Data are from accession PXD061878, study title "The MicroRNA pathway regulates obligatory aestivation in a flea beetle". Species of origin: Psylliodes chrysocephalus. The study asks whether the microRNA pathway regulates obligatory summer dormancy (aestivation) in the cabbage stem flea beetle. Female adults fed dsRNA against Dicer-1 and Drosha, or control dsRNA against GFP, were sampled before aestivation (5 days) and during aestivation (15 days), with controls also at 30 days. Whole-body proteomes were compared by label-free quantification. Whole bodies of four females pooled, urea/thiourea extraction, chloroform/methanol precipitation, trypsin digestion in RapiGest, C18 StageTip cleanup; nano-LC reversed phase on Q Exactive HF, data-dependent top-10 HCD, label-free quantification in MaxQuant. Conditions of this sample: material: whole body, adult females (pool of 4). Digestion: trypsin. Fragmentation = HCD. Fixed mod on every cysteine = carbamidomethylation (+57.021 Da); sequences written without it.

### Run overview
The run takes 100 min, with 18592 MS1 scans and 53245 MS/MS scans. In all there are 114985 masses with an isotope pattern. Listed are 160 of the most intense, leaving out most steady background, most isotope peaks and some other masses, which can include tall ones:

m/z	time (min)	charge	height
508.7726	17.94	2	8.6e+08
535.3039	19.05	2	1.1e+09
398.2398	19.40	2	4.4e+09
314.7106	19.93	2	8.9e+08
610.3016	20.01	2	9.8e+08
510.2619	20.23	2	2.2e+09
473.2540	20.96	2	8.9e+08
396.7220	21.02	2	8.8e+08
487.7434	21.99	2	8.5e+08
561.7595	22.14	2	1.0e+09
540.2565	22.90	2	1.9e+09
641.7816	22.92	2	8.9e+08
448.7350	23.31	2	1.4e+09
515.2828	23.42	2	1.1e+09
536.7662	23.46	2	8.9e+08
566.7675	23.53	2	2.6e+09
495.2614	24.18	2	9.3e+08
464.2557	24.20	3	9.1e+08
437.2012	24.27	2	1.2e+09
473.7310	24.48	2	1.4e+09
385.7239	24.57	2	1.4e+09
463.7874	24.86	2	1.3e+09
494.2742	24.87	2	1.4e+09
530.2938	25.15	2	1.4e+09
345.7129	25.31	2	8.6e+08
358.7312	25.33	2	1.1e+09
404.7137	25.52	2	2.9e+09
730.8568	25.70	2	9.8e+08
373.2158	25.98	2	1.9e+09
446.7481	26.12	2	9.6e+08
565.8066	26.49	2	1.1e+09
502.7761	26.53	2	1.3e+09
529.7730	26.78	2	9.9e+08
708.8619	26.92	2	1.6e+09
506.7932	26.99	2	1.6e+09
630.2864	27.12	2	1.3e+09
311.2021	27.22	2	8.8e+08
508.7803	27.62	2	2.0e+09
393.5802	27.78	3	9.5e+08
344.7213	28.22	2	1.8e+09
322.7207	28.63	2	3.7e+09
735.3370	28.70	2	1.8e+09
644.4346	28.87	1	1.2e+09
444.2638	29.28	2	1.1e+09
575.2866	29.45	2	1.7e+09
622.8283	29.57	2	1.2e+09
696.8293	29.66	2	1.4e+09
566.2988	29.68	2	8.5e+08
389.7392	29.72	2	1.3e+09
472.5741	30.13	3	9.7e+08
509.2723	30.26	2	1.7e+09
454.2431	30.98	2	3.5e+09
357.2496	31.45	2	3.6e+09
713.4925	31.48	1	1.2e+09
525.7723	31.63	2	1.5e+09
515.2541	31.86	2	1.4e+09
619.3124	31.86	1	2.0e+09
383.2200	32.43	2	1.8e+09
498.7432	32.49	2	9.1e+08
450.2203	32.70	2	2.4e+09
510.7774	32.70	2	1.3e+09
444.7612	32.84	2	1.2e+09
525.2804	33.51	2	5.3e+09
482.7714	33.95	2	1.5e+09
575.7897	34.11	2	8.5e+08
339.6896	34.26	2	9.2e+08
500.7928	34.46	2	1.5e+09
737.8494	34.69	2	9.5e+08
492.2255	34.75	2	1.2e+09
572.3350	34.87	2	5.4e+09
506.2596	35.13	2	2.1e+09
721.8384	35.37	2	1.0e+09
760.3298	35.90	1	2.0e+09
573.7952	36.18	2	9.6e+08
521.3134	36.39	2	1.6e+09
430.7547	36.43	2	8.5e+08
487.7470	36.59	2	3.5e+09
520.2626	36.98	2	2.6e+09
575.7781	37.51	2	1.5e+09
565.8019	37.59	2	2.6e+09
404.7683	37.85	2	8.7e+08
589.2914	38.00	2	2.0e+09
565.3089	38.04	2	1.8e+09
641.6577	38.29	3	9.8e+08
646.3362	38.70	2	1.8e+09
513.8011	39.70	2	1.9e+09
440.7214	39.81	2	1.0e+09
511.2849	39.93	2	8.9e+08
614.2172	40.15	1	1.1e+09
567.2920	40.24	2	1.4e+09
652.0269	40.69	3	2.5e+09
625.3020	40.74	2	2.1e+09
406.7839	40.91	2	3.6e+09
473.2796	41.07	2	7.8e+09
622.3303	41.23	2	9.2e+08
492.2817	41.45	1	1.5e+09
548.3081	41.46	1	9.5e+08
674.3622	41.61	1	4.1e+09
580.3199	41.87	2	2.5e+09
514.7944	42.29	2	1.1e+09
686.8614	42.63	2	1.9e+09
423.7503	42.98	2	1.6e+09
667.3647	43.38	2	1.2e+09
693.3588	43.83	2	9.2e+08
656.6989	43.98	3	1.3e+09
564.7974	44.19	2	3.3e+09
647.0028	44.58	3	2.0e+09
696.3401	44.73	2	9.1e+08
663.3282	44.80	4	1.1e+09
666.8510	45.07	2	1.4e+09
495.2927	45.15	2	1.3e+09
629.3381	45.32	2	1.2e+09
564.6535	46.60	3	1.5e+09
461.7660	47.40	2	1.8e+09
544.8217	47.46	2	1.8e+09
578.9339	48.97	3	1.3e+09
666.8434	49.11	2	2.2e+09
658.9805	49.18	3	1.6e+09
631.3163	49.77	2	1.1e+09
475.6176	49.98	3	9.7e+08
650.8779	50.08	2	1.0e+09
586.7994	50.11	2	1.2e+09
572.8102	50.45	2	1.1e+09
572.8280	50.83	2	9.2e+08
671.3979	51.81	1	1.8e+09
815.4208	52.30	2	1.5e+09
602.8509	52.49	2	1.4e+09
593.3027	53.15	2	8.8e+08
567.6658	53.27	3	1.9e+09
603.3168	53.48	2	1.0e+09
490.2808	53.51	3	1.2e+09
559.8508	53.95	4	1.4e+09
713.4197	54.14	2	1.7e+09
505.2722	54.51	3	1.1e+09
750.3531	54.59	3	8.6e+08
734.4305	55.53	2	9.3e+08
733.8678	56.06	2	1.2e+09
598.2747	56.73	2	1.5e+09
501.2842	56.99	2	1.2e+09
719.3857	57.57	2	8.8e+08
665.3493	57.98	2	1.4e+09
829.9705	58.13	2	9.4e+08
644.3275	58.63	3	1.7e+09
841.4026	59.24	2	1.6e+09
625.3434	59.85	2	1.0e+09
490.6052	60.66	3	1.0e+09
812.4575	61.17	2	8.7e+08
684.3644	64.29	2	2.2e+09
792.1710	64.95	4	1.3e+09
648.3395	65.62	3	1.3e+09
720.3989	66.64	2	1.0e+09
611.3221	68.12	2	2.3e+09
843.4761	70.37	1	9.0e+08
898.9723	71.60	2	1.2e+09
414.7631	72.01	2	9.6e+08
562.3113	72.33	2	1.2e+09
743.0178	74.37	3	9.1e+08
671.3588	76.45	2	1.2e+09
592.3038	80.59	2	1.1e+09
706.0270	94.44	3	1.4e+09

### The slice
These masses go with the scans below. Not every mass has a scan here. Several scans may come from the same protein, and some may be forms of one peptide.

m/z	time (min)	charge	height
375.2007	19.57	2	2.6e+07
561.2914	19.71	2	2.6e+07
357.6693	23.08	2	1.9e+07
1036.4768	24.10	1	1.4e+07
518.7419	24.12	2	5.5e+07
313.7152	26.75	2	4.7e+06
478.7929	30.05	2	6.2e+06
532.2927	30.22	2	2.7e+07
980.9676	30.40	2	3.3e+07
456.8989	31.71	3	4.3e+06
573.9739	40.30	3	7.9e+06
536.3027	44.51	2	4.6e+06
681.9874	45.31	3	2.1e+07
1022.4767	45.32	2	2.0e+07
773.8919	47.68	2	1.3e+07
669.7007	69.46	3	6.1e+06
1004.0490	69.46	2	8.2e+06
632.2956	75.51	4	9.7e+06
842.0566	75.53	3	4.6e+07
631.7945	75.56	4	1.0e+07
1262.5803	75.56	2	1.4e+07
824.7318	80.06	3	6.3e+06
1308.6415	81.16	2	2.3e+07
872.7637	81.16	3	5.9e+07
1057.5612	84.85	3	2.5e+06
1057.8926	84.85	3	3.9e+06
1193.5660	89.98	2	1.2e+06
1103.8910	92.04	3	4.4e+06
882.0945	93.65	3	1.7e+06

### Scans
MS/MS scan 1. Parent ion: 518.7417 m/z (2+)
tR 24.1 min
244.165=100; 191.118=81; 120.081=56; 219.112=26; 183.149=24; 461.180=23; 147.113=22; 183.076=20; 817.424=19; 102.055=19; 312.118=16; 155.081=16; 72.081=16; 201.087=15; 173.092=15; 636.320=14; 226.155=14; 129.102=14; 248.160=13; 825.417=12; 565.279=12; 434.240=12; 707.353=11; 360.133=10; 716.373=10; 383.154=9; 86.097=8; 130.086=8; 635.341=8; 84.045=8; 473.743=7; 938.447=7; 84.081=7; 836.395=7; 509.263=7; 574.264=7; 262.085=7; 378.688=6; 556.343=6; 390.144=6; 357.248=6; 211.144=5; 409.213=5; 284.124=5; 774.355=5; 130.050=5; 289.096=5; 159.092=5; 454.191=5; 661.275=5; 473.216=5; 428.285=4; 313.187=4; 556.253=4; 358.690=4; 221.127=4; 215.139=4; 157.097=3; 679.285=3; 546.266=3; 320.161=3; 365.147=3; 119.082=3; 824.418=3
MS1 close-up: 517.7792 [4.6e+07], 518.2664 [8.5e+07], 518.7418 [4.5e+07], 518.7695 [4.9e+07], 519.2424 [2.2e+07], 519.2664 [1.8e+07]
Call: EAEAAMWTK
Estimated confidence: 0.99
Ion assignments:
244.165=100 unknown; 191.118=81 unknown; 120.081=56 unknown; 219.112=26 unknown; 183.149=24 unknown; 461.180=23 unknown; 147.113=22 y1; 183.076=20 b2-18; 817.424=19 unknown; 102.055=19 a1; 312.118=16 b3-18; 155.081=16 unknown; 72.081=16 unknown; 201.087=15 b2; 173.092=15 a2; 636.320=14 y5; 226.155=14 unknown; 129.102=14 y1-18; 248.160=13 y2; 825.417=12 unknown; 565.279=12 y4; 434.240=12 y3; 707.353=11 y6; 360.133=10 unknown; 716.373=10 unknown; 383.154=9 b4-18; 86.097=8 unknown; 130.086=8 y1-17; 635.341=8 unknown; 84.045=8 immonium E-18; 473.743=7 unknown; 938.447=7 unknown; 84.081=7 immonium K-17; 836.395=7 y7; 509.263=7 unknown; 574.264=7 unknown; 262.085=7 unknown; 378.688=6 unknown; 556.343=6 unknown; 390.144=6 unknown; 357.248=6 unknown; 211.144=5 unknown; 409.213=5 unknown; 284.124=5 unknown; 774.355=5 unknown; 130.050=5 unknown; 289.096=5 unknown; 159.092=5 immonium W; 454.191=5 b5-18; 661.275=5 unknown; 473.216=5 unknown; 428.285=4 unknown; 313.187=4 unknown; 556.253=4 unknown; 358.690=4 unknown; 221.127=4 unknown; 215.139=4 unknown; 157.097=3 unknown; 679.285=3 unknown; 546.266=3 unknown; 320.161=3 unknown; 365.147=3 unknown; 119.082=3 unknown; 824.418=3 unknown

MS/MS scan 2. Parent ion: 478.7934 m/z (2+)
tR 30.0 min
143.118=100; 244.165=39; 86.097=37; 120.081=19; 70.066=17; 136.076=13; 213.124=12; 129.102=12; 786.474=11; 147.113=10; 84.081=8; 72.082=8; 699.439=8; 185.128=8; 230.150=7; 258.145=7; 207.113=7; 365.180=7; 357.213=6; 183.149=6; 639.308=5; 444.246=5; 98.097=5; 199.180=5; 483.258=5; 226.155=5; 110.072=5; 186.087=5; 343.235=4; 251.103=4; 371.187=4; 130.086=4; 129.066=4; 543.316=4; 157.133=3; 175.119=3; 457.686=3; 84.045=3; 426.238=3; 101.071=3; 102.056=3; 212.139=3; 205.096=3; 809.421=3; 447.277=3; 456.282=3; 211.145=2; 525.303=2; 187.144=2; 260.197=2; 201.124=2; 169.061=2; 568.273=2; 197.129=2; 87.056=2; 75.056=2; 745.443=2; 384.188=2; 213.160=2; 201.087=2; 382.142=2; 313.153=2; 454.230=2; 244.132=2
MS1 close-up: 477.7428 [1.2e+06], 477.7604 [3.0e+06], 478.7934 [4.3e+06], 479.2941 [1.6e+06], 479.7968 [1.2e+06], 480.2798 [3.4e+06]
Call: no peptide assigned

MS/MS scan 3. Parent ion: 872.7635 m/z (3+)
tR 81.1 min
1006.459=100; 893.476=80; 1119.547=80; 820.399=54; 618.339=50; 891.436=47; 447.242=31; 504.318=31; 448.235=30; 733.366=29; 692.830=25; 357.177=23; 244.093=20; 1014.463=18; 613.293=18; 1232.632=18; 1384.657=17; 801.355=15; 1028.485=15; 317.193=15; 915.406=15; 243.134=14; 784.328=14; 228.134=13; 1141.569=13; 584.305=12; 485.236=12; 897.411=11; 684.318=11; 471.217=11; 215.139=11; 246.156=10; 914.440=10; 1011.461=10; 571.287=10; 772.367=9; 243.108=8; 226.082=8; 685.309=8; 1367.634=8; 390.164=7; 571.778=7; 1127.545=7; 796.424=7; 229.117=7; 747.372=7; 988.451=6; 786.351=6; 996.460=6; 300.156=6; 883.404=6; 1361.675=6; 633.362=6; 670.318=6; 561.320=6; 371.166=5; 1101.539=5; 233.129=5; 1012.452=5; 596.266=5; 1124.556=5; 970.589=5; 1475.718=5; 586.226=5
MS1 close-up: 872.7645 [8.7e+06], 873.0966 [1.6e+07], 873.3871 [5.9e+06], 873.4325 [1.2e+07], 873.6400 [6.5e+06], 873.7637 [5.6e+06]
Call: IENQQGMLNLNEIIDASDGIMAAR
Estimated confidence: 0.99
Ion assignments:
1006.459=100 y10; 893.476=80 unknown; 1119.547=80 y11; 820.399=54 y8; 618.339=50 y6; 891.436=47 y9; 447.242=31 unknown; 504.318=31 unknown; 448.235=30 y4; 733.366=29 y7; 692.830=25 unknown; 357.177=23 b3; 244.093=20 internal-EN; 1014.463=18 unknown; 613.293=18 b5; 1232.632=18 y12; 1384.657=17 b12; 801.355=15 b7; 1028.485=15 b9; 317.193=15 y3; 915.406=15 unknown; 243.134=14 b2; 784.328=14 b7-17; 228.134=13 internal-LN; 1141.569=13 b10; 584.305=12 unknown; 485.236=12 b4; 897.411=11 b8-17; 684.318=11 unknown; 471.217=11 internal-NLNE; 215.139=11 a2; 246.156=10 y2; 914.440=10 b8; 1011.461=10 b9-17; 571.287=10 unknown; 772.367=9 unknown; 243.108=8 internal-NQ; 226.082=8 internal-EN-18; 685.309=8 unknown; 1367.634=8 b12-17; 390.164=7 unknown; 571.778=7 unknown; 1127.545=7 unknown; 796.424=7 unknown; 229.117=7 internal-ID; 747.372=7 unknown; 988.451=6 y10-18; 786.351=6 unknown; 996.460=6 unknown; 300.156=6 internal-IDA; 883.404=6 unknown; 1361.675=6 y13; 633.362=6 unknown; 670.318=6 b6; 561.320=6 y5; 371.166=5 internal-NQQ; 1101.539=5 y11-18; 233.129=5 unknown; 1012.452=5 unknown; 596.266=5 b5-17; 1124.556=5 unknown; 970.589=5 unknown; 1475.718=5 y14; 586.226=5 unknown

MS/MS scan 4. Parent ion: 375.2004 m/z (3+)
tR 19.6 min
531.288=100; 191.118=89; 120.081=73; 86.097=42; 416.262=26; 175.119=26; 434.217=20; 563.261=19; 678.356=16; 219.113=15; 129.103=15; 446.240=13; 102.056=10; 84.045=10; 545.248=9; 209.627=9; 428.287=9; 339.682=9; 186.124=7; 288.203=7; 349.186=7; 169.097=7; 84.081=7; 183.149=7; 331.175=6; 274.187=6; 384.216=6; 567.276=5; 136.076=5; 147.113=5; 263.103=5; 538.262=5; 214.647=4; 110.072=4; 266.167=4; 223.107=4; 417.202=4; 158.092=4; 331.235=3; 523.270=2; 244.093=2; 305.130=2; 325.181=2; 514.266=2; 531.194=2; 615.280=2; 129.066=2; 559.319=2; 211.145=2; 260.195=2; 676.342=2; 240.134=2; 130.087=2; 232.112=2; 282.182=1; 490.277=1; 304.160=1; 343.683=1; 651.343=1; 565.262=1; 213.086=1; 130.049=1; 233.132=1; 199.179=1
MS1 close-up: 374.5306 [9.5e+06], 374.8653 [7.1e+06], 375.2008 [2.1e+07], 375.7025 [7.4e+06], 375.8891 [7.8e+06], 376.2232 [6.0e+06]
Call: GKYPLECVR picked at isotope +2
Estimated confidence: 0.99
Ion assignments:
531.288=100 unknown; 191.118=89 unknown; 120.081=73 unknown; 86.097=42 immonium L/I; 416.262=26 unknown; 175.119=26 y1; 434.217=20 y3; 563.261=19 y4; 678.356=16 unknown; 219.113=15 unknown; 129.103=15 unknown; 446.240=13 b4; 102.056=10 immonium E; 84.045=10 immonium E-18; 545.248=9 y4-18; 209.627=9 unknown; 428.287=9 unknown; 339.682=9 unknown; 186.124=7 b2; 288.203=7 unknown; 349.186=7 b3; 169.097=7 b2-17; 84.081=7 immonium K-17; 183.149=7 unknown; 331.175=6 b3-18; 274.187=6 y2; 384.216=6 unknown; 567.276=5 unknown; 136.076=5 immonium Y; 147.113=5 unknown; 263.103=5 unknown; 538.262=5 unknown; 214.647=4 unknown; 110.072=4 unknown; 266.167=4 unknown; 223.107=4 unknown; 417.202=4 unknown; 158.092=4 y1-17; 331.235=3 unknown; 523.270=2 unknown; 244.093=2 unknown; 305.130=2 unknown; 325.181=2 unknown; 514.266=2 unknown; 531.194=2 unknown; 615.280=2 unknown; 129.066=2 unknown; 559.319=2 b5; 211.145=2 unknown; 260.195=2 unknown; 676.342=2 y5; 240.134=2 unknown; 130.087=2 unknown; 232.112=2 unknown; 282.182=1 unknown; 490.277=1 unknown; 304.160=1 unknown; 343.683=1 unknown; 651.343=1 unknown; 565.262=1 unknown; 213.086=1 unknown; 130.049=1 unknown; 233.132=1 unknown; 199.179=1 unknown

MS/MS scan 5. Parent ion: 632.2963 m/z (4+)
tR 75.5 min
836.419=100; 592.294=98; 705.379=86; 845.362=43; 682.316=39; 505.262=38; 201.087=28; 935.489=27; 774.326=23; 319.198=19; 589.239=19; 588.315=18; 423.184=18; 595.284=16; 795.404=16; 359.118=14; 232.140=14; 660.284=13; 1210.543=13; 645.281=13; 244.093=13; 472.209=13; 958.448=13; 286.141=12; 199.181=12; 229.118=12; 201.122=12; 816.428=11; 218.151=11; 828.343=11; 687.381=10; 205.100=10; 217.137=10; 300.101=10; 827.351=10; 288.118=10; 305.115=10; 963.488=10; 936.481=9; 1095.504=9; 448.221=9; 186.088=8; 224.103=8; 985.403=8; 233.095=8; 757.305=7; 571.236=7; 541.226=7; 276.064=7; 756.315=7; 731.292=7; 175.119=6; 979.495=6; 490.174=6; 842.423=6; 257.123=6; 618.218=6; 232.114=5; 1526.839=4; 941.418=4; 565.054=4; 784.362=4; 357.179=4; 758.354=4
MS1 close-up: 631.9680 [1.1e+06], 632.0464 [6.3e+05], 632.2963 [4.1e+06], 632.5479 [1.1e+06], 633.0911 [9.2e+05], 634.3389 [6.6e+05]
Call: AESSDVANAILDGADCVMLSGETAK picked at isotope +2
Estimated confidence: 0.99
Ion assignments:
836.419=100 y8; 592.294=98 y6; 705.379=86 y7; 845.362=43 b9; 682.316=39 unknown; 505.262=38 y5; 201.087=28 b2; 935.489=27 y9; 774.326=23 b8; 319.198=19 y3; 589.239=19 b6; 588.315=18 unknown; 423.184=18 unknown; 595.284=16 unknown; 795.404=16 unknown; 359.118=14 internal-DGAD; 232.140=14 unknown; 660.284=13 b7; 1210.543=13 y11; 645.281=13 unknown; 244.093=13 internal-DGA; 472.209=13 unknown; 958.448=13 b10; 286.141=12 internal-DVA; 199.181=12 unknown; 229.118=12 internal-LD; 201.122=12 y2-17; 816.428=11 unknown; 218.151=11 y2; 828.343=11 b9-17; 687.381=10 unknown; 205.100=10 unknown; 217.137=10 unknown; 300.101=10 unknown; 827.351=10 b9-18; 288.118=10 b3; 305.115=10 unknown; 963.488=10 unknown; 936.481=9 unknown; 1095.504=9 y10; 448.221=9 unknown; 186.088=8 internal-AN; 224.103=8 unknown; 985.403=8 unknown; 233.095=8 unknown; 757.305=7 b8-17; 571.236=7 b6-18; 541.226=7 unknown; 276.064=7 internal-DC; 756.315=7 b8-18; 731.292=7 unknown; 175.119=6 unknown; 979.495=6 unknown; 490.174=6 b5; 842.423=6 unknown; 257.123=6 internal-ANA; 618.218=6 unknown; 232.114=5 unknown; 1526.839=4 unknown; 941.418=4 b10-17; 565.054=4 unknown; 784.362=4 unknown; 357.179=4 internal-LDGA; 758.354=4 unknown

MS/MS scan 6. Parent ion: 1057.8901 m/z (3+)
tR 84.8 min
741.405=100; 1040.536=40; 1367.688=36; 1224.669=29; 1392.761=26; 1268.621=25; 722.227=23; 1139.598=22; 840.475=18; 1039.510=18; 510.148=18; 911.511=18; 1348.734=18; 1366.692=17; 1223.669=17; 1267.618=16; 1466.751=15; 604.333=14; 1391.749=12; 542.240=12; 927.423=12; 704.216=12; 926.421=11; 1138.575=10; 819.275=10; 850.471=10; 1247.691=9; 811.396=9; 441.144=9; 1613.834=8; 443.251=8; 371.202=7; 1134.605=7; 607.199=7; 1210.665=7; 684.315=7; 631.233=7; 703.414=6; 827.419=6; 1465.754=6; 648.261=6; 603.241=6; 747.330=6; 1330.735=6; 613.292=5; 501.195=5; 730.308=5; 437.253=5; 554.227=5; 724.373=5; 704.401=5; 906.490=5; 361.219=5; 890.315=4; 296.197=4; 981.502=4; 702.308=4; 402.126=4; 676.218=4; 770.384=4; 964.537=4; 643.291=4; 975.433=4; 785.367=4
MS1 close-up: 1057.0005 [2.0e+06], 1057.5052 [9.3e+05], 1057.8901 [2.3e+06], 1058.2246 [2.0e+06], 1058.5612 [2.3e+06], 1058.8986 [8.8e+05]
Call: LSIEPETGPPLLTPLSEDAAVEAVPPWSVR picked at isotope +1
Estimated confidence: 0.90
Ion assignments:
741.405=100 y6; 1040.536=40 unknown; 1367.688=36 unknown; 1224.669=29 unknown; 1392.761=26 unknown; 1268.621=25 unknown; 722.227=23 unknown; 1139.598=22 unknown; 840.475=18 y7; 1039.510=18 unknown; 510.148=18 unknown; 911.511=18 y8; 1348.734=18 b13; 1366.692=17 unknown; 1223.669=17 unknown; 1267.618=16 unknown; 1466.751=15 unknown; 604.333=14 unknown; 1391.749=12 unknown; 542.240=12 unknown; 927.423=12 unknown; 704.216=12 unknown; 926.421=11 unknown; 1138.575=10 unknown; 819.275=10 unknown; 850.471=10 unknown; 1247.691=9 b12; 811.396=9 unknown; 441.144=9 unknown; 1613.834=8 unknown; 443.251=8 b4; 371.202=7 y6^2; 1134.605=7 b11; 607.199=7 unknown; 1210.665=7 y11; 684.315=7 unknown; 631.233=7 unknown; 703.414=6 unknown; 827.419=6 b8; 1465.754=6 unknown; 648.261=6 unknown; 603.241=6 unknown; 747.330=6 unknown; 1330.735=6 b13-18; 613.292=5 unknown; 501.195=5 unknown; 730.308=5 unknown; 437.253=5 unknown; 554.227=5 unknown; 724.373=5 y6-17; 704.401=5 unknown; 906.490=5 unknown; 361.219=5 y3; 890.315=4 unknown; 296.197=4 b3-18; 981.502=4 unknown; 702.308=4 unknown; 402.126=4 unknown; 676.218=4 unknown; 770.384=4 b7; 964.537=4 unknown; 643.291=4 unknown; 975.433=4 unknown; 785.367=4 unknown

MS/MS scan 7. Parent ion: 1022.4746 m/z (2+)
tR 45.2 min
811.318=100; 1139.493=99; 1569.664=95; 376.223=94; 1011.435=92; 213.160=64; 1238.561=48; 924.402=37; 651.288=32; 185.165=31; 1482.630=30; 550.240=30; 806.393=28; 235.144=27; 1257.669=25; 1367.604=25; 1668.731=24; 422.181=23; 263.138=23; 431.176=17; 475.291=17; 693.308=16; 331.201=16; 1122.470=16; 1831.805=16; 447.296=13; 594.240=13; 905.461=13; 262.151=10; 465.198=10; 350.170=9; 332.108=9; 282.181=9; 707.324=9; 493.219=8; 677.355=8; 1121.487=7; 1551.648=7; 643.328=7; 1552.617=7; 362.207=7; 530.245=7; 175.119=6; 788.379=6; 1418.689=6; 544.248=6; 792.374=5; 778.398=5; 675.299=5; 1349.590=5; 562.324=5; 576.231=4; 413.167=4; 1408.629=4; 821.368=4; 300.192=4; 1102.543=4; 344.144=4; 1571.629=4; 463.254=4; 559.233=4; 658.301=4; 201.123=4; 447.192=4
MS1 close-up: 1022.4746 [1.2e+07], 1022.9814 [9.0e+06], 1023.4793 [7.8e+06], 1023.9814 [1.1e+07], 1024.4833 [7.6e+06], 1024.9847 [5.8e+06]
Call: IVYVSDEVQSICTGACSR
Estimated confidence: 0.99
Ion assignments:
811.318=100 y7; 1139.493=99 y10; 1569.664=95 y14; 376.223=94 b3; 1011.435=92 y9; 213.160=64 b2; 1238.561=48 y11; 924.402=37 y8; 651.288=32 y6; 185.165=31 a2; 1482.630=30 y13; 550.240=30 y5; 806.393=28 b7; 235.144=27 internal-VY-28; 1257.669=25 unknown; 1367.604=25 y12; 1668.731=24 y15; 422.181=23 y3; 263.138=23 internal-VY; 431.176=17 internal-VSDE; 475.291=17 b4; 693.308=16 unknown; 331.201=16 unknown; 1122.470=16 y10-17; 1831.805=16 y16; 447.296=13 a4; 594.240=13 unknown; 905.461=13 b8; 262.151=10 y2; 465.198=10 internal-YVSD; 350.170=9 internal-YVS; 332.108=9 internal-SDE; 282.181=9 unknown; 707.324=9 unknown; 493.219=8 y4; 677.355=8 b6; 1121.487=7 y10-18; 1551.648=7 y14-18; 643.328=7 unknown; 1552.617=7 unknown; 362.207=7 internal-VYV; 530.245=7 unknown; 175.119=6 y1; 788.379=6 b7-18; 1418.689=6 unknown; 544.248=6 unknown; 792.374=5 unknown; 778.398=5 a7; 675.299=5 y12-18^2; 1349.590=5 y12-18; 562.324=5 b5; 576.231=4 unknown; 413.167=4 unknown; 1408.629=4 unknown; 821.368=4 unknown; 300.192=4 unknown; 1102.543=4 b10-18; 344.144=4 internal-DEV; 1571.629=4 unknown; 463.254=4 unknown; 559.233=4 unknown; 658.301=4 unknown; 201.123=4 internal-SI; 447.192=4 unknown

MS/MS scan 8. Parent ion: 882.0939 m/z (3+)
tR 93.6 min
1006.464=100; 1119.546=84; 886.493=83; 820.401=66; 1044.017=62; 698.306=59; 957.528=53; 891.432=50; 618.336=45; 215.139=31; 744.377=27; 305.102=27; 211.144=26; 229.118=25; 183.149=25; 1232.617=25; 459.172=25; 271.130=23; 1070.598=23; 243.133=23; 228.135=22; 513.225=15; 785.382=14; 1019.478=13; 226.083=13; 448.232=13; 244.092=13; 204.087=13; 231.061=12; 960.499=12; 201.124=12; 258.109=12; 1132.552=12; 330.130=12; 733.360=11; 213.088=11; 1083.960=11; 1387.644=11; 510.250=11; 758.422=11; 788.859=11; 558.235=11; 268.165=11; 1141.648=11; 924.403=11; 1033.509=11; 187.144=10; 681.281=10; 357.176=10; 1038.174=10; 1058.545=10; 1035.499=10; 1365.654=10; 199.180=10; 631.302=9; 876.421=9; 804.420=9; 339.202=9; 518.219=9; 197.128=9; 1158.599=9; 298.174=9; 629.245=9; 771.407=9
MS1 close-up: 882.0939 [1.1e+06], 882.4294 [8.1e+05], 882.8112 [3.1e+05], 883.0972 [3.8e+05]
Call: unassigned

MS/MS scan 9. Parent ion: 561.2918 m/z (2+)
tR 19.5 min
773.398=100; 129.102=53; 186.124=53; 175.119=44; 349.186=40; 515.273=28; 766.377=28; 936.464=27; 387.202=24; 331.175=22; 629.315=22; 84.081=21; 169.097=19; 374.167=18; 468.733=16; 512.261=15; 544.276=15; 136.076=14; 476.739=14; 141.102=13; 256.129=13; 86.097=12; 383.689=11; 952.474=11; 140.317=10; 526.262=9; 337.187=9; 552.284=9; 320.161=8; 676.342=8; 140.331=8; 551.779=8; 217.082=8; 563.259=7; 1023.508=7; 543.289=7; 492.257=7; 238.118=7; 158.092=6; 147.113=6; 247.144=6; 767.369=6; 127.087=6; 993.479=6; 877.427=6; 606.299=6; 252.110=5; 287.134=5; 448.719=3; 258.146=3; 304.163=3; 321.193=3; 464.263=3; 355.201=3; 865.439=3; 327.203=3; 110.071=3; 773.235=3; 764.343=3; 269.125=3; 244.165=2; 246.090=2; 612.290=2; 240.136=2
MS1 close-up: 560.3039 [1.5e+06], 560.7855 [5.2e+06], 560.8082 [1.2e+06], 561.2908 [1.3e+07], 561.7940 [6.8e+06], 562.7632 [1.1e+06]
Call: GKYPLECVR
Estimated confidence: 0.90
Ion assignments:
773.398=100 y6; 129.102=53 unknown; 186.124=53 b2; 175.119=44 y1; 349.186=40 b3; 515.273=28 unknown; 766.377=28 unknown; 936.464=27 y7; 387.202=24 y6^2; 331.175=22 b3-18; 629.315=22 unknown; 84.081=21 immonium K-17; 169.097=19 b2-17; 374.167=18 unknown; 468.733=16 y7^2; 512.261=15 unknown; 544.276=15 unknown; 136.076=14 immonium Y; 476.739=14 unknown; 141.102=13 unknown; 256.129=13 unknown; 86.097=12 immonium L/I; 383.689=11 unknown; 952.474=11 unknown; 140.317=10 unknown; 526.262=9 unknown; 337.187=9 unknown; 552.284=9 precursor-18^2; 320.161=8 unknown; 676.342=8 y5; 140.331=8 unknown; 551.779=8 unknown; 217.082=8 unknown; 563.259=7 y4; 1023.508=7 unknown; 543.289=7 unknown; 492.257=7 unknown; 238.118=7 unknown; 158.092=6 y1-17; 147.113=6 unknown; 247.144=6 unknown; 767.369=6 unknown; 127.087=6 unknown; 993.479=6 unknown; 877.427=6 unknown; 606.299=6 unknown; 252.110=5 unknown; 287.134=5 unknown; 448.719=3 unknown; 258.146=3 unknown; 304.163=3 unknown; 321.193=3 a3; 464.263=3 unknown; 355.201=3 unknown; 865.439=3 unknown; 327.203=3 unknown; 110.071=3 unknown; 773.235=3 unknown; 764.343=3 unknown; 269.125=3 unknown; 244.165=2 unknown; 246.090=2 unknown; 612.290=2 unknown; 240.136=2 unknown
Likely interfering peptide: PASVHNPWGR [z=2] - 256.129 is b3, 492.257 is b5, 515.273 is y4, 606.299 is b6, 629.315 is y5, 766.377 is y6, 865.439 is y7, 952.474 is y8, 1023.508 is y9

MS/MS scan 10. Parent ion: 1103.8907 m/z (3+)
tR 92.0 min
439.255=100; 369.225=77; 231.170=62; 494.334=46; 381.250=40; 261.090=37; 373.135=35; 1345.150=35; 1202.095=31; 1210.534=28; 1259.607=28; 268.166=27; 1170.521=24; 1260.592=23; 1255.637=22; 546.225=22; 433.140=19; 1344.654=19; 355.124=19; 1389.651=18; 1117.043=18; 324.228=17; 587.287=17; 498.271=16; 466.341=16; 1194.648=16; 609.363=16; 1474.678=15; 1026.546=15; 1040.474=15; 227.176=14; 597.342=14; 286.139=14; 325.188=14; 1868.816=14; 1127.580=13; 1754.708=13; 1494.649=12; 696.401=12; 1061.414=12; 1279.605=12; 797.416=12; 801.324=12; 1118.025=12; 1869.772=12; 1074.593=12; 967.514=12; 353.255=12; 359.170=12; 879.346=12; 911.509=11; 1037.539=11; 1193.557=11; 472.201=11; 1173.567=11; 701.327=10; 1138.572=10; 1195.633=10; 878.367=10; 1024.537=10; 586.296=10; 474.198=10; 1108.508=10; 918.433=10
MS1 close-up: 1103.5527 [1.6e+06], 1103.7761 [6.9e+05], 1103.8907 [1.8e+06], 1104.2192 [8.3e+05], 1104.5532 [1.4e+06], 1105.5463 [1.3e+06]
Call: GLPLIDPNFINPSQMHLPSDSEIGDM(ox)EIIV picked at isotope +2
Estimated confidence: 0.80
Alternative assignments: GLPLIDPNFINPSQM(ox)HLPSDSEIGDMEIIV picked at isotope +2 (0.10)
These differ only in where the modification sits.
Ion assignments under the best match:
439.255=100 internal-PLID; 369.225=77 unknown; 231.170=62 y2; 494.334=46 b5; 381.250=40 b4; 261.090=37 unknown; 373.135=35 unknown; 1345.150=35 b25^2 M+1; 1202.095=31 b22^2; 1210.534=28 unknown; 1259.607=28 y12-64; 268.166=27 b3; 1170.521=24 unknown; 1260.592=23 unknown; 1255.637=22 unknown; 546.225=22 unknown; 433.140=19 unknown; 1344.654=19 b25^2; 355.124=19 unknown; 1389.651=18 unknown; 1117.043=18 unknown; 324.228=17 internal-LPL; 587.287=17 unknown; 498.271=16 unknown; 466.341=16 a5; 1194.648=16 b11; 609.363=16 b6; 1474.678=15 unknown; 1026.546=15 unknown; 1040.474=15 unknown; 227.176=14 unknown; 597.342=14 unknown; 286.139=14 internal-IGD; 325.188=14 internal-INP; 1868.816=14 unknown; 1127.580=13 unknown; 1754.708=13 unknown; 1494.649=12 unknown; 696.401=12 unknown; 1061.414=12 unknown; 1279.605=12 unknown; 797.416=12 unknown; 801.324=12 unknown; 1118.025=12 unknown; 1869.772=12 unknown; 1074.593=12 unknown; 967.514=12 unknown; 353.255=12 a4; 359.170=12 internal-PNF; 879.346=12 unknown; 911.509=11 unknown; 1037.539=11 unknown; 1193.557=11 unknown; 472.201=11 unknown; 1173.567=11 unknown; 701.327=10 unknown; 1138.572=10 unknown; 1195.633=10 unknown; 878.367=10 unknown; 1024.537=10 unknown; 586.296=10 internal-PNFIN; 474.198=10 internal-DPNF; 1108.508=10 unknown; 918.433=10 unknown

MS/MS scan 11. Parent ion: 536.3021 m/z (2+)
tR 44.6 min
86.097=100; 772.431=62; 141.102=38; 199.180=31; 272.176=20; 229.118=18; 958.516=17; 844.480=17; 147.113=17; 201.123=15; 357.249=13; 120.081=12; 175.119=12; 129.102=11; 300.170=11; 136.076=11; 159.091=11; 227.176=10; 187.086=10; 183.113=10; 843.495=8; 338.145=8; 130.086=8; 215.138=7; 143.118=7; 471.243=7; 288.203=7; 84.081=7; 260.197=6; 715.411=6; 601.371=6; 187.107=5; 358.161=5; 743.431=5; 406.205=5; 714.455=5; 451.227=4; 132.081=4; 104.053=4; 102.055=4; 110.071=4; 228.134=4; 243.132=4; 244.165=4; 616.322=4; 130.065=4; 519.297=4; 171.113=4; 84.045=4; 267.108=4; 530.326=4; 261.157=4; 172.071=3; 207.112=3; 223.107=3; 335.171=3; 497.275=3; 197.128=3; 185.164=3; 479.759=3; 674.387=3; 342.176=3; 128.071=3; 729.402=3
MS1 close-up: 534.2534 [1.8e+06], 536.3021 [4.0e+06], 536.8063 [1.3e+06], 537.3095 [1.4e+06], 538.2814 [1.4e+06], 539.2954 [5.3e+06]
Call: LDELNNILK
Estimated confidence: 0.90
Ion assignments:
86.097=100 immonium L/I; 772.431=62 unknown; 141.102=38 unknown; 199.180=31 unknown; 272.176=20 unknown; 229.118=18 b2; 958.516=17 y8; 844.480=17 unknown; 147.113=17 y1; 201.123=15 a2; 357.249=13 unknown; 120.081=12 unknown; 175.119=12 unknown; 129.102=11 y1-18; 300.170=11 unknown; 136.076=11 unknown; 159.091=11 unknown; 227.176=10 unknown; 187.086=10 unknown; 183.113=10 unknown; 843.495=8 y7; 338.145=8 unknown; 130.086=8 y1-17; 215.138=7 unknown; 143.118=7 unknown; 471.243=7 b4; 288.203=7 unknown; 84.081=7 immonium K-17; 260.197=6 y2; 715.411=6 unknown; 601.371=6 y5; 187.107=5 unknown; 358.161=5 b3; 743.431=5 unknown; 406.205=5 unknown; 714.455=5 y6; 451.227=4 unknown; 132.081=4 unknown; 104.053=4 unknown; 102.055=4 immonium E; 110.071=4 unknown; 228.134=4 unknown; 243.132=4 unknown; 244.165=4 y4^2; 616.322=4 unknown; 130.065=4 unknown; 519.297=4 unknown; 171.113=4 unknown; 84.045=4 immonium E-18; 267.108=4 unknown; 530.326=4 unknown; 261.157=4 unknown; 172.071=3 unknown; 207.112=3 unknown; 223.107=3 unknown; 335.171=3 unknown; 497.275=3 unknown; 197.128=3 unknown; 185.164=3 unknown; 479.759=3 y8^2; 674.387=3 unknown; 342.176=3 internal-LNN; 128.071=3 unknown; 729.402=3 unknown

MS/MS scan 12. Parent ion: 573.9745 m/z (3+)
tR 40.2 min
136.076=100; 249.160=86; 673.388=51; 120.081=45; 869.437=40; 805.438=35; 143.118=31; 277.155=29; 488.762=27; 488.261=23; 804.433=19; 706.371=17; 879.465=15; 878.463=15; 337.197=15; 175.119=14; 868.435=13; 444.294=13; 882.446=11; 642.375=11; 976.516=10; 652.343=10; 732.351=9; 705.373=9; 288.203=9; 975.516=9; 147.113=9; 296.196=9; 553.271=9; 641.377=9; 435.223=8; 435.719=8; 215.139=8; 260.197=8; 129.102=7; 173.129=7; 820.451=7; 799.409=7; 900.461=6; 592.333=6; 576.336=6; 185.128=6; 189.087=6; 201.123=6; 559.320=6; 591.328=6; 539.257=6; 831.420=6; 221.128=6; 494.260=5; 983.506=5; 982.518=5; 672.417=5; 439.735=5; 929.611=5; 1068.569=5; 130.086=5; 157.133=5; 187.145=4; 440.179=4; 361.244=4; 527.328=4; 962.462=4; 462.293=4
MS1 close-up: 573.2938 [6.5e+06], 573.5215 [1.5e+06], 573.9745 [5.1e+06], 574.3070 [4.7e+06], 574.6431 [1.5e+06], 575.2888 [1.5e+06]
Call: LSSGHAVFTFPNTTLK
Estimated confidence: 0.99
Ion assignments:
136.076=100 unknown; 249.160=86 unknown; 673.388=51 y6; 120.081=45 immonium F; 869.437=40 unknown; 805.438=35 unknown; 143.118=31 unknown; 277.155=29 unknown; 488.762=27 unknown; 488.261=23 unknown; 804.433=19 unknown; 706.371=17 unknown; 879.465=15 unknown; 878.463=15 unknown; 337.197=15 y6^2; 175.119=14 unknown; 868.435=13 unknown; 444.294=13 unknown; 882.446=11 b9-18; 642.375=11 unknown; 976.516=10 unknown; 652.343=10 b7; 732.351=9 unknown; 705.373=9 unknown; 288.203=9 unknown; 975.516=9 unknown; 147.113=9 y1; 296.196=9 unknown; 553.271=9 b6; 641.377=9 unknown; 435.223=8 unknown; 435.719=8 unknown; 215.139=8 unknown; 260.197=8 y2; 129.102=7 y1-18; 173.129=7 a2; 820.451=7 y7; 799.409=7 b8; 900.461=6 b9; 592.333=6 unknown; 576.336=6 y5; 185.128=6 unknown; 189.087=6 unknown; 201.123=6 b2; 559.320=6 unknown; 591.328=6 unknown; 539.257=6 unknown; 831.420=6 unknown; 221.128=6 unknown; 494.260=5 unknown; 983.506=5 unknown; 982.518=5 unknown; 672.417=5 unknown; 439.735=5 unknown; 929.611=5 unknown; 1068.569=5 y9; 130.086=5 y1-17; 157.133=5 unknown; 187.145=4 unknown; 440.179=4 unknown; 361.244=4 y3; 527.328=4 unknown; 962.462=4 unknown; 462.293=4 y4

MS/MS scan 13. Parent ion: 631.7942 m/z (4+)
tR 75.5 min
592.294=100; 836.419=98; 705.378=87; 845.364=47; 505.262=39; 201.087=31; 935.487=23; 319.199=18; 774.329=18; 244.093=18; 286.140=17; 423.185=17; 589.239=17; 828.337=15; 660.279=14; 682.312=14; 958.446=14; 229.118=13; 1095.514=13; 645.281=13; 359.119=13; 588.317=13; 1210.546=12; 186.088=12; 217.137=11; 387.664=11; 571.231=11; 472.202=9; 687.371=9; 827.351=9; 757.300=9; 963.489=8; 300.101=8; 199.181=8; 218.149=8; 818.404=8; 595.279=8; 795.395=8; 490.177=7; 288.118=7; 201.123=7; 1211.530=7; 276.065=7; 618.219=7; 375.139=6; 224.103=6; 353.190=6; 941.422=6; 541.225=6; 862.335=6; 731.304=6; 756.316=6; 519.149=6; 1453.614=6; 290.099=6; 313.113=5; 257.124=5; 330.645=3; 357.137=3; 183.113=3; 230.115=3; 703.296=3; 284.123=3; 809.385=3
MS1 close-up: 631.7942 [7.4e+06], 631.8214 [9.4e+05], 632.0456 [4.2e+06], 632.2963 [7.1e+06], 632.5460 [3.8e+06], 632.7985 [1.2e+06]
Call: AESSDVANAILDGADCVMLSGETAK
Estimated confidence: 0.99
Ion assignments:
592.294=100 y6; 836.419=98 y8; 705.378=87 y7; 845.364=47 b9; 505.262=39 y5; 201.087=31 b2; 935.487=23 y9; 319.199=18 y3; 774.329=18 b8; 244.093=18 internal-DGA; 286.140=17 internal-DVA; 423.185=17 unknown; 589.239=17 b6; 828.337=15 b9-17; 660.279=14 b7; 682.312=14 unknown; 958.446=14 b10; 229.118=13 internal-LD; 1095.514=13 y10; 645.281=13 unknown; 359.119=13 internal-DGAD; 588.317=13 unknown; 1210.546=12 y11; 186.088=12 internal-AN; 217.137=11 unknown; 387.664=11 unknown; 571.231=11 b6-18; 472.202=9 unknown; 687.371=9 y7-18; 827.351=9 b9-18; 757.300=9 b8-17; 963.489=8 unknown; 300.101=8 unknown; 199.181=8 unknown; 218.149=8 y2; 818.404=8 y8-18; 595.279=8 unknown; 795.395=8 unknown; 490.177=7 b5; 288.118=7 b3; 201.123=7 y2-17; 1211.530=7 unknown; 276.065=7 internal-DC; 618.219=7 unknown; 375.139=6 unknown; 224.103=6 unknown; 353.190=6 y7^2; 941.422=6 b10-17; 541.225=6 unknown; 862.335=6 unknown; 731.304=6 unknown; 756.316=6 b8-18; 519.149=6 unknown; 1453.614=6 y14; 290.099=6 internal-SSD; 313.113=5 unknown; 257.124=5 internal-ANA; 330.645=3 unknown; 357.137=3 b4-18; 183.113=3 unknown; 230.115=3 unknown; 703.296=3 unknown; 284.123=3 unknown; 809.385=3 unknown

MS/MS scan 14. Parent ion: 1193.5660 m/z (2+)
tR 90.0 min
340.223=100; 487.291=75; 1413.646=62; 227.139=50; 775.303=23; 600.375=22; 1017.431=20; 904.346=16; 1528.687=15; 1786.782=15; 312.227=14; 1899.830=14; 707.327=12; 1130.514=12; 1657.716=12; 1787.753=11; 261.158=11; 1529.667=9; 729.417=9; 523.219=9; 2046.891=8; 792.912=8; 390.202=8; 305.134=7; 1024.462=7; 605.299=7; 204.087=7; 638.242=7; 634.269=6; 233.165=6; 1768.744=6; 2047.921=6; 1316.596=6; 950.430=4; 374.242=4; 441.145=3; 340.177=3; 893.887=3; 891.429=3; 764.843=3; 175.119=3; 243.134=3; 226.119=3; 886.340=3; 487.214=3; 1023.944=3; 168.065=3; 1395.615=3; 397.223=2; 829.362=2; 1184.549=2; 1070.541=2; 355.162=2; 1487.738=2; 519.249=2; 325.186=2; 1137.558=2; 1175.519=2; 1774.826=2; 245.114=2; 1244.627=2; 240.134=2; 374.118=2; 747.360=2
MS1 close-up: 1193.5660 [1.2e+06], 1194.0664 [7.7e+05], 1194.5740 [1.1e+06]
Call: (ac)-ALLFLEEDPWLLEHDSCEK
Estimated confidence: 0.99
Ion assignments:
340.223=100 b3; 487.291=75 b4; 1413.646=62 y11; 227.139=50 b2; 775.303=23 y6; 600.375=22 b5; 1017.431=20 y8; 904.346=16 y7; 1528.687=15 y12; 1786.782=15 unknown; 312.227=14 a3; 1899.830=14 y15; 707.327=12 y11^2; 1130.514=12 y9; 1657.716=12 y13; 1787.753=11 unknown; 261.158=11 internal-LF; 1529.667=9 unknown; 729.417=9 b6; 523.219=9 y4; 2046.891=8 unknown; 792.912=8 unknown; 390.202=8 internal-FLE; 305.134=7 unknown; 1024.462=7 unknown; 605.299=7 unknown; 204.087=7 unknown; 638.242=7 y5; 634.269=6 unknown; 233.165=6 internal-LF-28; 1768.744=6 y14-18; 2047.921=6 unknown; 1316.596=6 y10; 950.430=4 y15^2; 374.242=4 internal-LLF; 441.145=3 unknown; 340.177=3 unknown; 893.887=3 y14^2; 891.429=3 unknown; 764.843=3 y12^2; 175.119=3 unknown; 243.134=3 internal-LE; 226.119=3 unknown; 886.340=3 y7-18; 487.214=3 unknown; 1023.944=3 unknown; 168.065=3 unknown; 1395.615=3 unknown; 397.223=2 internal-PWL; 829.362=2 y13^2; 1184.549=2 unknown; 1070.541=2 b9; 355.162=2 unknown; 1487.738=2 unknown; 519.249=2 unknown; 325.186=2 unknown; 1137.558=2 unknown; 1175.519=2 unknown; 1774.826=2 unknown; 245.114=2 unknown; 1244.627=2 unknown; 240.134=2 unknown; 374.118=2 internal-EED; 747.360=2 unknown

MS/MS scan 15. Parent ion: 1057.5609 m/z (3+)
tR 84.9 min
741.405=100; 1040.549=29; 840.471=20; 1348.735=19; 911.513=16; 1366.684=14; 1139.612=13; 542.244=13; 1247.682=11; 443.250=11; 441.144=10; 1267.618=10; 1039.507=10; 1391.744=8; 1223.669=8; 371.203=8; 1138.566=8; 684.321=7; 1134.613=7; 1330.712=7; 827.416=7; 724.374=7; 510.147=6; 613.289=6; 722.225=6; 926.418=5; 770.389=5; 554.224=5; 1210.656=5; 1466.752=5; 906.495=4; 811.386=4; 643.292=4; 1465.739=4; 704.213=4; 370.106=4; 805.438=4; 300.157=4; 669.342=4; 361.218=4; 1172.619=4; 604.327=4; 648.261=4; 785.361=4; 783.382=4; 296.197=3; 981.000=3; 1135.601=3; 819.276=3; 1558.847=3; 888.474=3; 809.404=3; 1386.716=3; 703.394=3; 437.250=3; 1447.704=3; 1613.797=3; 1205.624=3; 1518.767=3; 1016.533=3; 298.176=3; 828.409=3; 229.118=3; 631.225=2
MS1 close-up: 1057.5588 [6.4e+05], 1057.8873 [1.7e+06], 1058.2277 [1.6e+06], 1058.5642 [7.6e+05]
Call: LSIEPETGPPLLTPLSEDAAVEAVPPWSVR
Estimated confidence: 0.99
Ion assignments:
741.405=100 y6; 1040.549=29 y9; 840.471=20 y7; 1348.735=19 b13; 911.513=16 y8; 1366.684=14 unknown; 1139.612=13 y10; 542.244=13 internal-PLSED; 1247.682=11 b12; 443.250=11 b4; 441.144=10 unknown; 1267.618=10 unknown; 1039.507=10 unknown; 1391.744=8 unknown; 1223.669=8 unknown; 371.203=8 y6^2; 1138.566=8 unknown; 684.321=7 unknown; 1134.613=7 b11; 1330.712=7 b13-18; 827.416=7 b8; 724.374=7 y6-17; 510.147=6 unknown; 613.289=6 unknown; 722.225=6 unknown; 926.418=5 unknown; 770.389=5 b7; 554.224=5 unknown; 1210.656=5 y11; 1466.752=5 unknown; 906.495=4 unknown; 811.386=4 unknown; 643.292=4 unknown; 1465.739=4 unknown; 704.213=4 unknown; 370.106=4 unknown; 805.438=4 unknown; 300.157=4 internal-AVE; 669.342=4 b6; 361.218=4 y3; 1172.619=4 y22^2; 604.327=4 unknown; 648.261=4 unknown; 785.361=4 unknown; 783.382=4 unknown; 296.197=3 b3-18; 981.000=3 unknown; 1135.601=3 unknown; 819.276=3 unknown; 1558.847=3 b15; 888.474=3 unknown; 809.404=3 b8-18; 1386.716=3 unknown; 703.394=3 unknown; 437.250=3 unknown; 1447.704=3 unknown; 1613.797=3 unknown; 1205.624=3 unknown; 1518.767=3 unknown; 1016.533=3 unknown; 298.176=3 internal-PLS; 828.409=3 unknown; 229.118=3 internal-VE; 631.225=2 unknown

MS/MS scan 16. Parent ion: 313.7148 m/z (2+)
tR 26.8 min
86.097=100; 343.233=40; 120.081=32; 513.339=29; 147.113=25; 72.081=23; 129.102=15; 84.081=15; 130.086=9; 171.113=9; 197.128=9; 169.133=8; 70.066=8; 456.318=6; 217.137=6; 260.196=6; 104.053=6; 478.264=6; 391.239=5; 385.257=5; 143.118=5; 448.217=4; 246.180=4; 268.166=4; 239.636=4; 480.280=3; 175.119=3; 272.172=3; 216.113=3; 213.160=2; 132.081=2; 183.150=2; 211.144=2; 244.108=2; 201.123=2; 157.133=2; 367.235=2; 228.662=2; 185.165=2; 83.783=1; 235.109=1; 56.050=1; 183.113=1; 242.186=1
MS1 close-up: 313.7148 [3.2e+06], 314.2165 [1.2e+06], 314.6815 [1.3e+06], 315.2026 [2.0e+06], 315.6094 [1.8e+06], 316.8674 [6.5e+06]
Call: not identified

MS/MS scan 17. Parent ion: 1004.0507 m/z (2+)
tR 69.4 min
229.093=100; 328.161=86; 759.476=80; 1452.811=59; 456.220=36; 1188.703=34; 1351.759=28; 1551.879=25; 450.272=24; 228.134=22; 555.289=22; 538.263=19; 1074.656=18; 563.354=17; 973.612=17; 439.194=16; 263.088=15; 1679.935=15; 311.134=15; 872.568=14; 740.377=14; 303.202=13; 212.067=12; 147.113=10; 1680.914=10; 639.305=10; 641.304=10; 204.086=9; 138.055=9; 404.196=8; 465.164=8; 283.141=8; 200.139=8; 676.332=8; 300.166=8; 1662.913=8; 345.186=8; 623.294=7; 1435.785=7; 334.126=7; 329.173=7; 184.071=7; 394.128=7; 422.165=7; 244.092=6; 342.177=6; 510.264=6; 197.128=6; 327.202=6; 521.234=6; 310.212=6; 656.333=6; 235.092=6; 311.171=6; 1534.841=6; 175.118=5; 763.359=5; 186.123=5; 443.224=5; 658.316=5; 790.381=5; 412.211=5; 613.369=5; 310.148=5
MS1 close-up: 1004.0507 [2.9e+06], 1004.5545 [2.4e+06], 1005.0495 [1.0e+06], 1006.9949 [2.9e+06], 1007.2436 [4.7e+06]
Call: NNVQVTYNTTLPVIFGVK
Estimated confidence: 0.99
Ion assignments:
229.093=100 b2; 328.161=86 b3; 759.476=80 y7; 1452.811=59 y13; 456.220=36 b4; 1188.703=34 y11; 1351.759=28 y12; 1551.879=25 y14; 450.272=24 y4; 228.134=22 internal-VQ; 555.289=22 b5; 538.263=19 b5-17; 1074.656=18 y10; 563.354=17 y5; 973.612=17 y9; 439.194=16 b4-17; 263.088=15 unknown; 1679.935=15 y15; 311.134=15 b3-17; 872.568=14 y8; 740.377=14 unknown; 303.202=13 y3; 212.067=12 b2-17; 147.113=10 y1; 1680.914=10 unknown; 639.305=10 b6-17; 641.304=10 unknown; 204.086=9 unknown; 138.055=9 unknown; 404.196=8 unknown; 465.164=8 unknown; 283.141=8 unknown; 200.139=8 internal-VQ-28; 676.332=8 unknown; 300.166=8 a3; 1662.913=8 y15-17; 345.186=8 unknown; 623.294=7 unknown; 1435.785=7 y13-17; 334.126=7 unknown; 329.173=7 unknown; 184.071=7 unknown; 394.128=7 unknown; 422.165=7 unknown; 244.092=6 unknown; 342.177=6 internal-NVQ; 510.264=6 unknown; 197.128=6 internal-PV; 327.202=6 internal-VQV; 521.234=6 unknown; 310.212=6 internal-LPV; 656.333=6 b6; 235.092=6 unknown; 311.171=6 unknown; 1534.841=6 y14-17; 175.118=5 unknown; 763.359=5 unknown; 186.123=5 unknown; 443.224=5 unknown; 658.316=5 unknown; 790.381=5 unknown; 412.211=5 unknown; 613.369=5 internal-PVIFGV; 310.148=5 b3-18

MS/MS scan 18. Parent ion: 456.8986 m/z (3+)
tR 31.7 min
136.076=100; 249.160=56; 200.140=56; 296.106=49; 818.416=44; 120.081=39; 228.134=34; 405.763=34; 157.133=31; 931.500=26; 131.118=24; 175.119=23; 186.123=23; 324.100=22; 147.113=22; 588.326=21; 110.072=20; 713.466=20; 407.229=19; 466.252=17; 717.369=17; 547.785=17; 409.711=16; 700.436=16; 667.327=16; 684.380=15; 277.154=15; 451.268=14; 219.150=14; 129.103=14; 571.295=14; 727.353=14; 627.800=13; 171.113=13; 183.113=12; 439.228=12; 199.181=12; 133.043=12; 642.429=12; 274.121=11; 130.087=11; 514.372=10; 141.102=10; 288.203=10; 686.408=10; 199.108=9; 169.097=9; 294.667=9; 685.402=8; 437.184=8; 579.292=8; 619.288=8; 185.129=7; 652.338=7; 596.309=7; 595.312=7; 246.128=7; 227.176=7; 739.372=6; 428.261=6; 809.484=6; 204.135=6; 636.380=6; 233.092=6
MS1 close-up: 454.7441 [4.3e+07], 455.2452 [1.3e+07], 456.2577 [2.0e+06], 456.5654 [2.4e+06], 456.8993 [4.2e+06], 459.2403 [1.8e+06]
Call: ICYLTEHYLR picked at isotope +1
Estimated confidence: 0.99
Ion assignments:
136.076=100 immonium Y; 249.160=56 unknown; 200.140=56 unknown; 296.106=49 unknown; 818.416=44 y6; 120.081=39 unknown; 228.134=34 unknown; 405.763=34 unknown; 157.133=31 unknown; 931.500=26 y7; 131.118=24 unknown; 175.119=23 y1; 186.123=23 unknown; 324.100=22 unknown; 147.113=22 unknown; 588.326=21 y4; 110.072=20 immonium H; 713.466=20 unknown; 407.229=19 unknown; 466.252=17 y7^2; 717.369=17 y5; 547.785=17 y8^2; 409.711=16 y6^2; 700.436=16 unknown; 667.327=16 unknown; 684.380=15 unknown; 277.154=15 unknown; 451.268=14 y3; 219.150=14 unknown; 129.103=14 unknown; 571.295=14 y4-17; 727.353=14 unknown; 627.800=13 y9^2; 171.113=13 unknown; 183.113=12 unknown; 439.228=12 unknown; 199.181=12 unknown; 133.043=12 immonium C(cam); 642.429=12 unknown; 274.121=11 b2; 130.087=11 unknown; 514.372=10 unknown; 141.102=10 unknown; 288.203=10 y2; 686.408=10 unknown; 199.108=9 unknown; 169.097=9 unknown; 294.667=9 y4^2; 685.402=8 unknown; 437.184=8 b3; 579.292=8 unknown; 619.288=8 y9-17^2; 185.129=7 unknown; 652.338=7 unknown; 596.309=7 unknown; 595.312=7 unknown; 246.128=7 a2; 227.176=7 unknown; 739.372=6 unknown; 428.261=6 unknown; 809.484=6 unknown; 204.135=6 unknown; 636.380=6 unknown; 233.092=6 unknown

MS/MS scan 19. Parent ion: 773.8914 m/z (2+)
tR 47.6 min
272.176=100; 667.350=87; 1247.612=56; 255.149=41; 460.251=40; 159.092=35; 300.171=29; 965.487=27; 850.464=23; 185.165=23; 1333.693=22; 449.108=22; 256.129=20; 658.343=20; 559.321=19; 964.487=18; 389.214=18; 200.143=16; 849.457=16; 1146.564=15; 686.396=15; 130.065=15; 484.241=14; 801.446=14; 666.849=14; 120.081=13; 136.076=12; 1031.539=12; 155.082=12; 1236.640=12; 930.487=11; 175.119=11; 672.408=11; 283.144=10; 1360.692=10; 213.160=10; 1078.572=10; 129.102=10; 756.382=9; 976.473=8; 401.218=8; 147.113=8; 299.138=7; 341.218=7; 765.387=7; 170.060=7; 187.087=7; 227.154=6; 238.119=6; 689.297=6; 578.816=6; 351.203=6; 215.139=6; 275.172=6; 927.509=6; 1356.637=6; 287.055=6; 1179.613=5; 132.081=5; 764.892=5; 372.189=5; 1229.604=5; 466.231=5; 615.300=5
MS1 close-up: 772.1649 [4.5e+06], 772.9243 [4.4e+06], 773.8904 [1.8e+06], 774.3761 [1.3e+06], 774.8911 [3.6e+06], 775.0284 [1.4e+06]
Call: unidentified

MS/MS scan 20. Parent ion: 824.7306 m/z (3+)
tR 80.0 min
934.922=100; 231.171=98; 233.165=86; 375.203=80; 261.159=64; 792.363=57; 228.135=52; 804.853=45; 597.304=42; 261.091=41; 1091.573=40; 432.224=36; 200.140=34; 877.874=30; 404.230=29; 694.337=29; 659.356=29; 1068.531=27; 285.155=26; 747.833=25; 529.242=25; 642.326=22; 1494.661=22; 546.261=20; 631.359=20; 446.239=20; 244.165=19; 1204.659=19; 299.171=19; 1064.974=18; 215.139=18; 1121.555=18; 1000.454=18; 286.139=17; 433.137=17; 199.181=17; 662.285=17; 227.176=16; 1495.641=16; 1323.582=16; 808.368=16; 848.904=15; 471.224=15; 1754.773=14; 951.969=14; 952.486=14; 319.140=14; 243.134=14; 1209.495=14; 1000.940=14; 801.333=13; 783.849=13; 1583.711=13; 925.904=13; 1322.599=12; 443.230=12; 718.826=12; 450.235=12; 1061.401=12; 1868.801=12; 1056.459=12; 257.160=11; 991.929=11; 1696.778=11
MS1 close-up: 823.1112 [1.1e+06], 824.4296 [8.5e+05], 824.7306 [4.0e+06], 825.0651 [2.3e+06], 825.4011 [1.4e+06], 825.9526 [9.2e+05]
Call: FINPSQMHLPSDSEIGDMEIIV
Estimated confidence: 0.90
Ion assignments:
934.922=100 b17^2; 231.171=98 y2; 233.165=86 a2; 375.203=80 b3; 261.159=64 b2; 792.363=57 b14^2; 228.135=52 unknown; 804.853=45 unknown; 597.304=42 unknown; 261.091=41 unknown; 1091.573=40 unknown; 432.224=36 unknown; 200.140=34 unknown; 877.874=30 unknown; 404.230=29 unknown; 694.337=29 internal-PSQMHL; 659.356=29 unknown; 1068.531=27 b9; 285.155=26 unknown; 747.833=25 unknown; 529.242=25 unknown; 642.326=22 unknown; 1494.661=22 unknown; 546.261=20 unknown; 631.359=20 unknown; 446.239=20 unknown; 244.165=19 unknown; 1204.659=19 unknown; 299.171=19 unknown; 1064.974=18 b19^2; 215.139=18 unknown; 1121.555=18 unknown; 1000.454=18 b18^2; 286.139=17 internal-IGD; 433.137=17 internal-GDME; 199.181=17 unknown; 662.285=17 unknown; 227.176=16 unknown; 1495.641=16 unknown; 1323.582=16 unknown; 808.368=16 unknown; 848.904=15 b15^2; 471.224=15 unknown; 1754.773=14 unknown; 951.969=14 unknown; 952.486=14 unknown; 319.140=14 unknown; 243.134=14 unknown; 1209.495=14 unknown; 1000.940=14 unknown; 801.333=13 unknown; 783.849=13 b14-17^2; 1583.711=13 b14; 925.904=13 unknown; 1322.599=12 unknown; 443.230=12 unknown; 718.826=12 unknown; 450.235=12 unknown; 1061.401=12 unknown; 1868.801=12 unknown; 1056.459=12 b19-17^2; 257.160=11 unknown; 991.929=11 b18-17^2; 1696.778=11 unknown

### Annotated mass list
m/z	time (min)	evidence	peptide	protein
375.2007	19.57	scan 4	GKYPLECVR picked at isotope +2	Pyruvate kinase (A0A9P0GF63)
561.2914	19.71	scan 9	GKYPLECVR	Pyruvate kinase (A0A9P0GF63)
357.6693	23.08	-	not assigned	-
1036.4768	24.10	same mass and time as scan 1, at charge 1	EAEAAMWTK	Pyruvate kinase (A0A9P0GF63)
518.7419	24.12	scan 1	EAEAAMWTK	Pyruvate kinase (A0A9P0GF63)
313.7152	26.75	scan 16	not assigned	-
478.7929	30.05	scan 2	not assigned	-
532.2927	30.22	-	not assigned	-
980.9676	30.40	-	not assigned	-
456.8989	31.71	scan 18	ICYLTEHYLR picked at isotope +1	Sulfide:quinone oxidoreductase, mitochondrial (A0A9P0CJX7)
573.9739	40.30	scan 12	LSSGHAVFTFPNTTLK	Sulfide:quinone oxidoreductase, mitochondrial (A0A9P0CJX7)
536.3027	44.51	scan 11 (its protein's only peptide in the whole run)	LDELNNILK	Uncharacterized protein (A0A9P0GM26) (rests on one peptide)
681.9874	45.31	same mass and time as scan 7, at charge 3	IVYVSDEVQSICTGACSR	Pyruvate kinase (A0A9P0GF63)
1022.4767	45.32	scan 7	IVYVSDEVQSICTGACSR	Pyruvate kinase (A0A9P0GF63)
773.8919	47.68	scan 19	not assigned	-
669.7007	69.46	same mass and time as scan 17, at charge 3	NNVQVTYNTTLPVIFGVK	Sulfide:quinone oxidoreductase, mitochondrial (A0A9P0CJX7)
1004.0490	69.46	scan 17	NNVQVTYNTTLPVIFGVK	Sulfide:quinone oxidoreductase, mitochondrial (A0A9P0CJX7)
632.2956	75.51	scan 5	AESSDVANAILDGADCVMLSGETAK picked at isotope +2	Pyruvate kinase (A0A9P0GF63)
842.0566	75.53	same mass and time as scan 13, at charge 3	AESSDVANAILDGADCVMLSGETAK	Pyruvate kinase (A0A9P0GF63)
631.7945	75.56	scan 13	AESSDVANAILDGADCVMLSGETAK	Pyruvate kinase (A0A9P0GF63)
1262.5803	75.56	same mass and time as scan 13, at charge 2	AESSDVANAILDGADCVMLSGETAK	Pyruvate kinase (A0A9P0GF63)
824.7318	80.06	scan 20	FINPSQMHLPSDSEIGDMEIIV	NADH dehydrogenase [ubiquinone] 1 beta subcomplex subunit 11, mitochondrial (A0A9P0CDV6)
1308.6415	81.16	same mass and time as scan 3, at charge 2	IENQQGMLNLNEIIDASDGIMAAR	Pyruvate kinase (A0A9P0GF63)
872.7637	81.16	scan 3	IENQQGMLNLNEIIDASDGIMAAR	Pyruvate kinase (A0A9P0GF63)
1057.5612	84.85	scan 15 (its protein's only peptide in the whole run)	LSIEPETGPPLLTPLSEDAAVEAVPPWSVR	Radial spokehead-like protein (A0A9P0D9N9) (rests on one peptide)
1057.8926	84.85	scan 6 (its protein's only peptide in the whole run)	LSIEPETGPPLLTPLSEDAAVEAVPPWSVR picked at isotope +1	Radial spokehead-like protein (A0A9P0D9N9) (rests on one peptide)
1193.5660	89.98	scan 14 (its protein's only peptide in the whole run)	(ac)-ALLFLEEDPWLLEHDSCEK	t-SNARE coiled-coil homology domain-containing protein (A0A9P0G5X0) (rests on one peptide)
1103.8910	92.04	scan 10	GLPLIDPNFINPSQMHLPSDSEIGDM(ox)EIIV picked at isotope +2 (site uncertain)	NADH dehydrogenase [ubiquinone] 1 beta subcomplex subunit 11, mitochondrial (A0A9P0CDV6)
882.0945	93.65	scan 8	not assigned	-

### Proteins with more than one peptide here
- Scans 1, 3, 4, 5, 7, 9 and 13: 5 peptides of Pyruvate kinase (PSYICH_LOCUS8214, A0A9P0GF63). These scans cover residues 310-333, 382-415, 423-431 and 493-510 of its 510 residues.
- Scans 10 and 20: 2 peptides of NADH dehydrogenase [ubiquinone] 1 beta subcomplex subunit 11, mitochondrial (PSYICH_LOCUS2101, A0A9P0CDV6). These scans cover residues 109-138 of its 138 residues.
- Scans 12, 17 and 18: 3 peptides of Sulfide:quinone oxidoreductase, mitochondrial (PSYICH_LOCUS2567, A0A9P0CJX7). These scans cover residues 171-186, 194-203 and 209-226 of its 440 residues.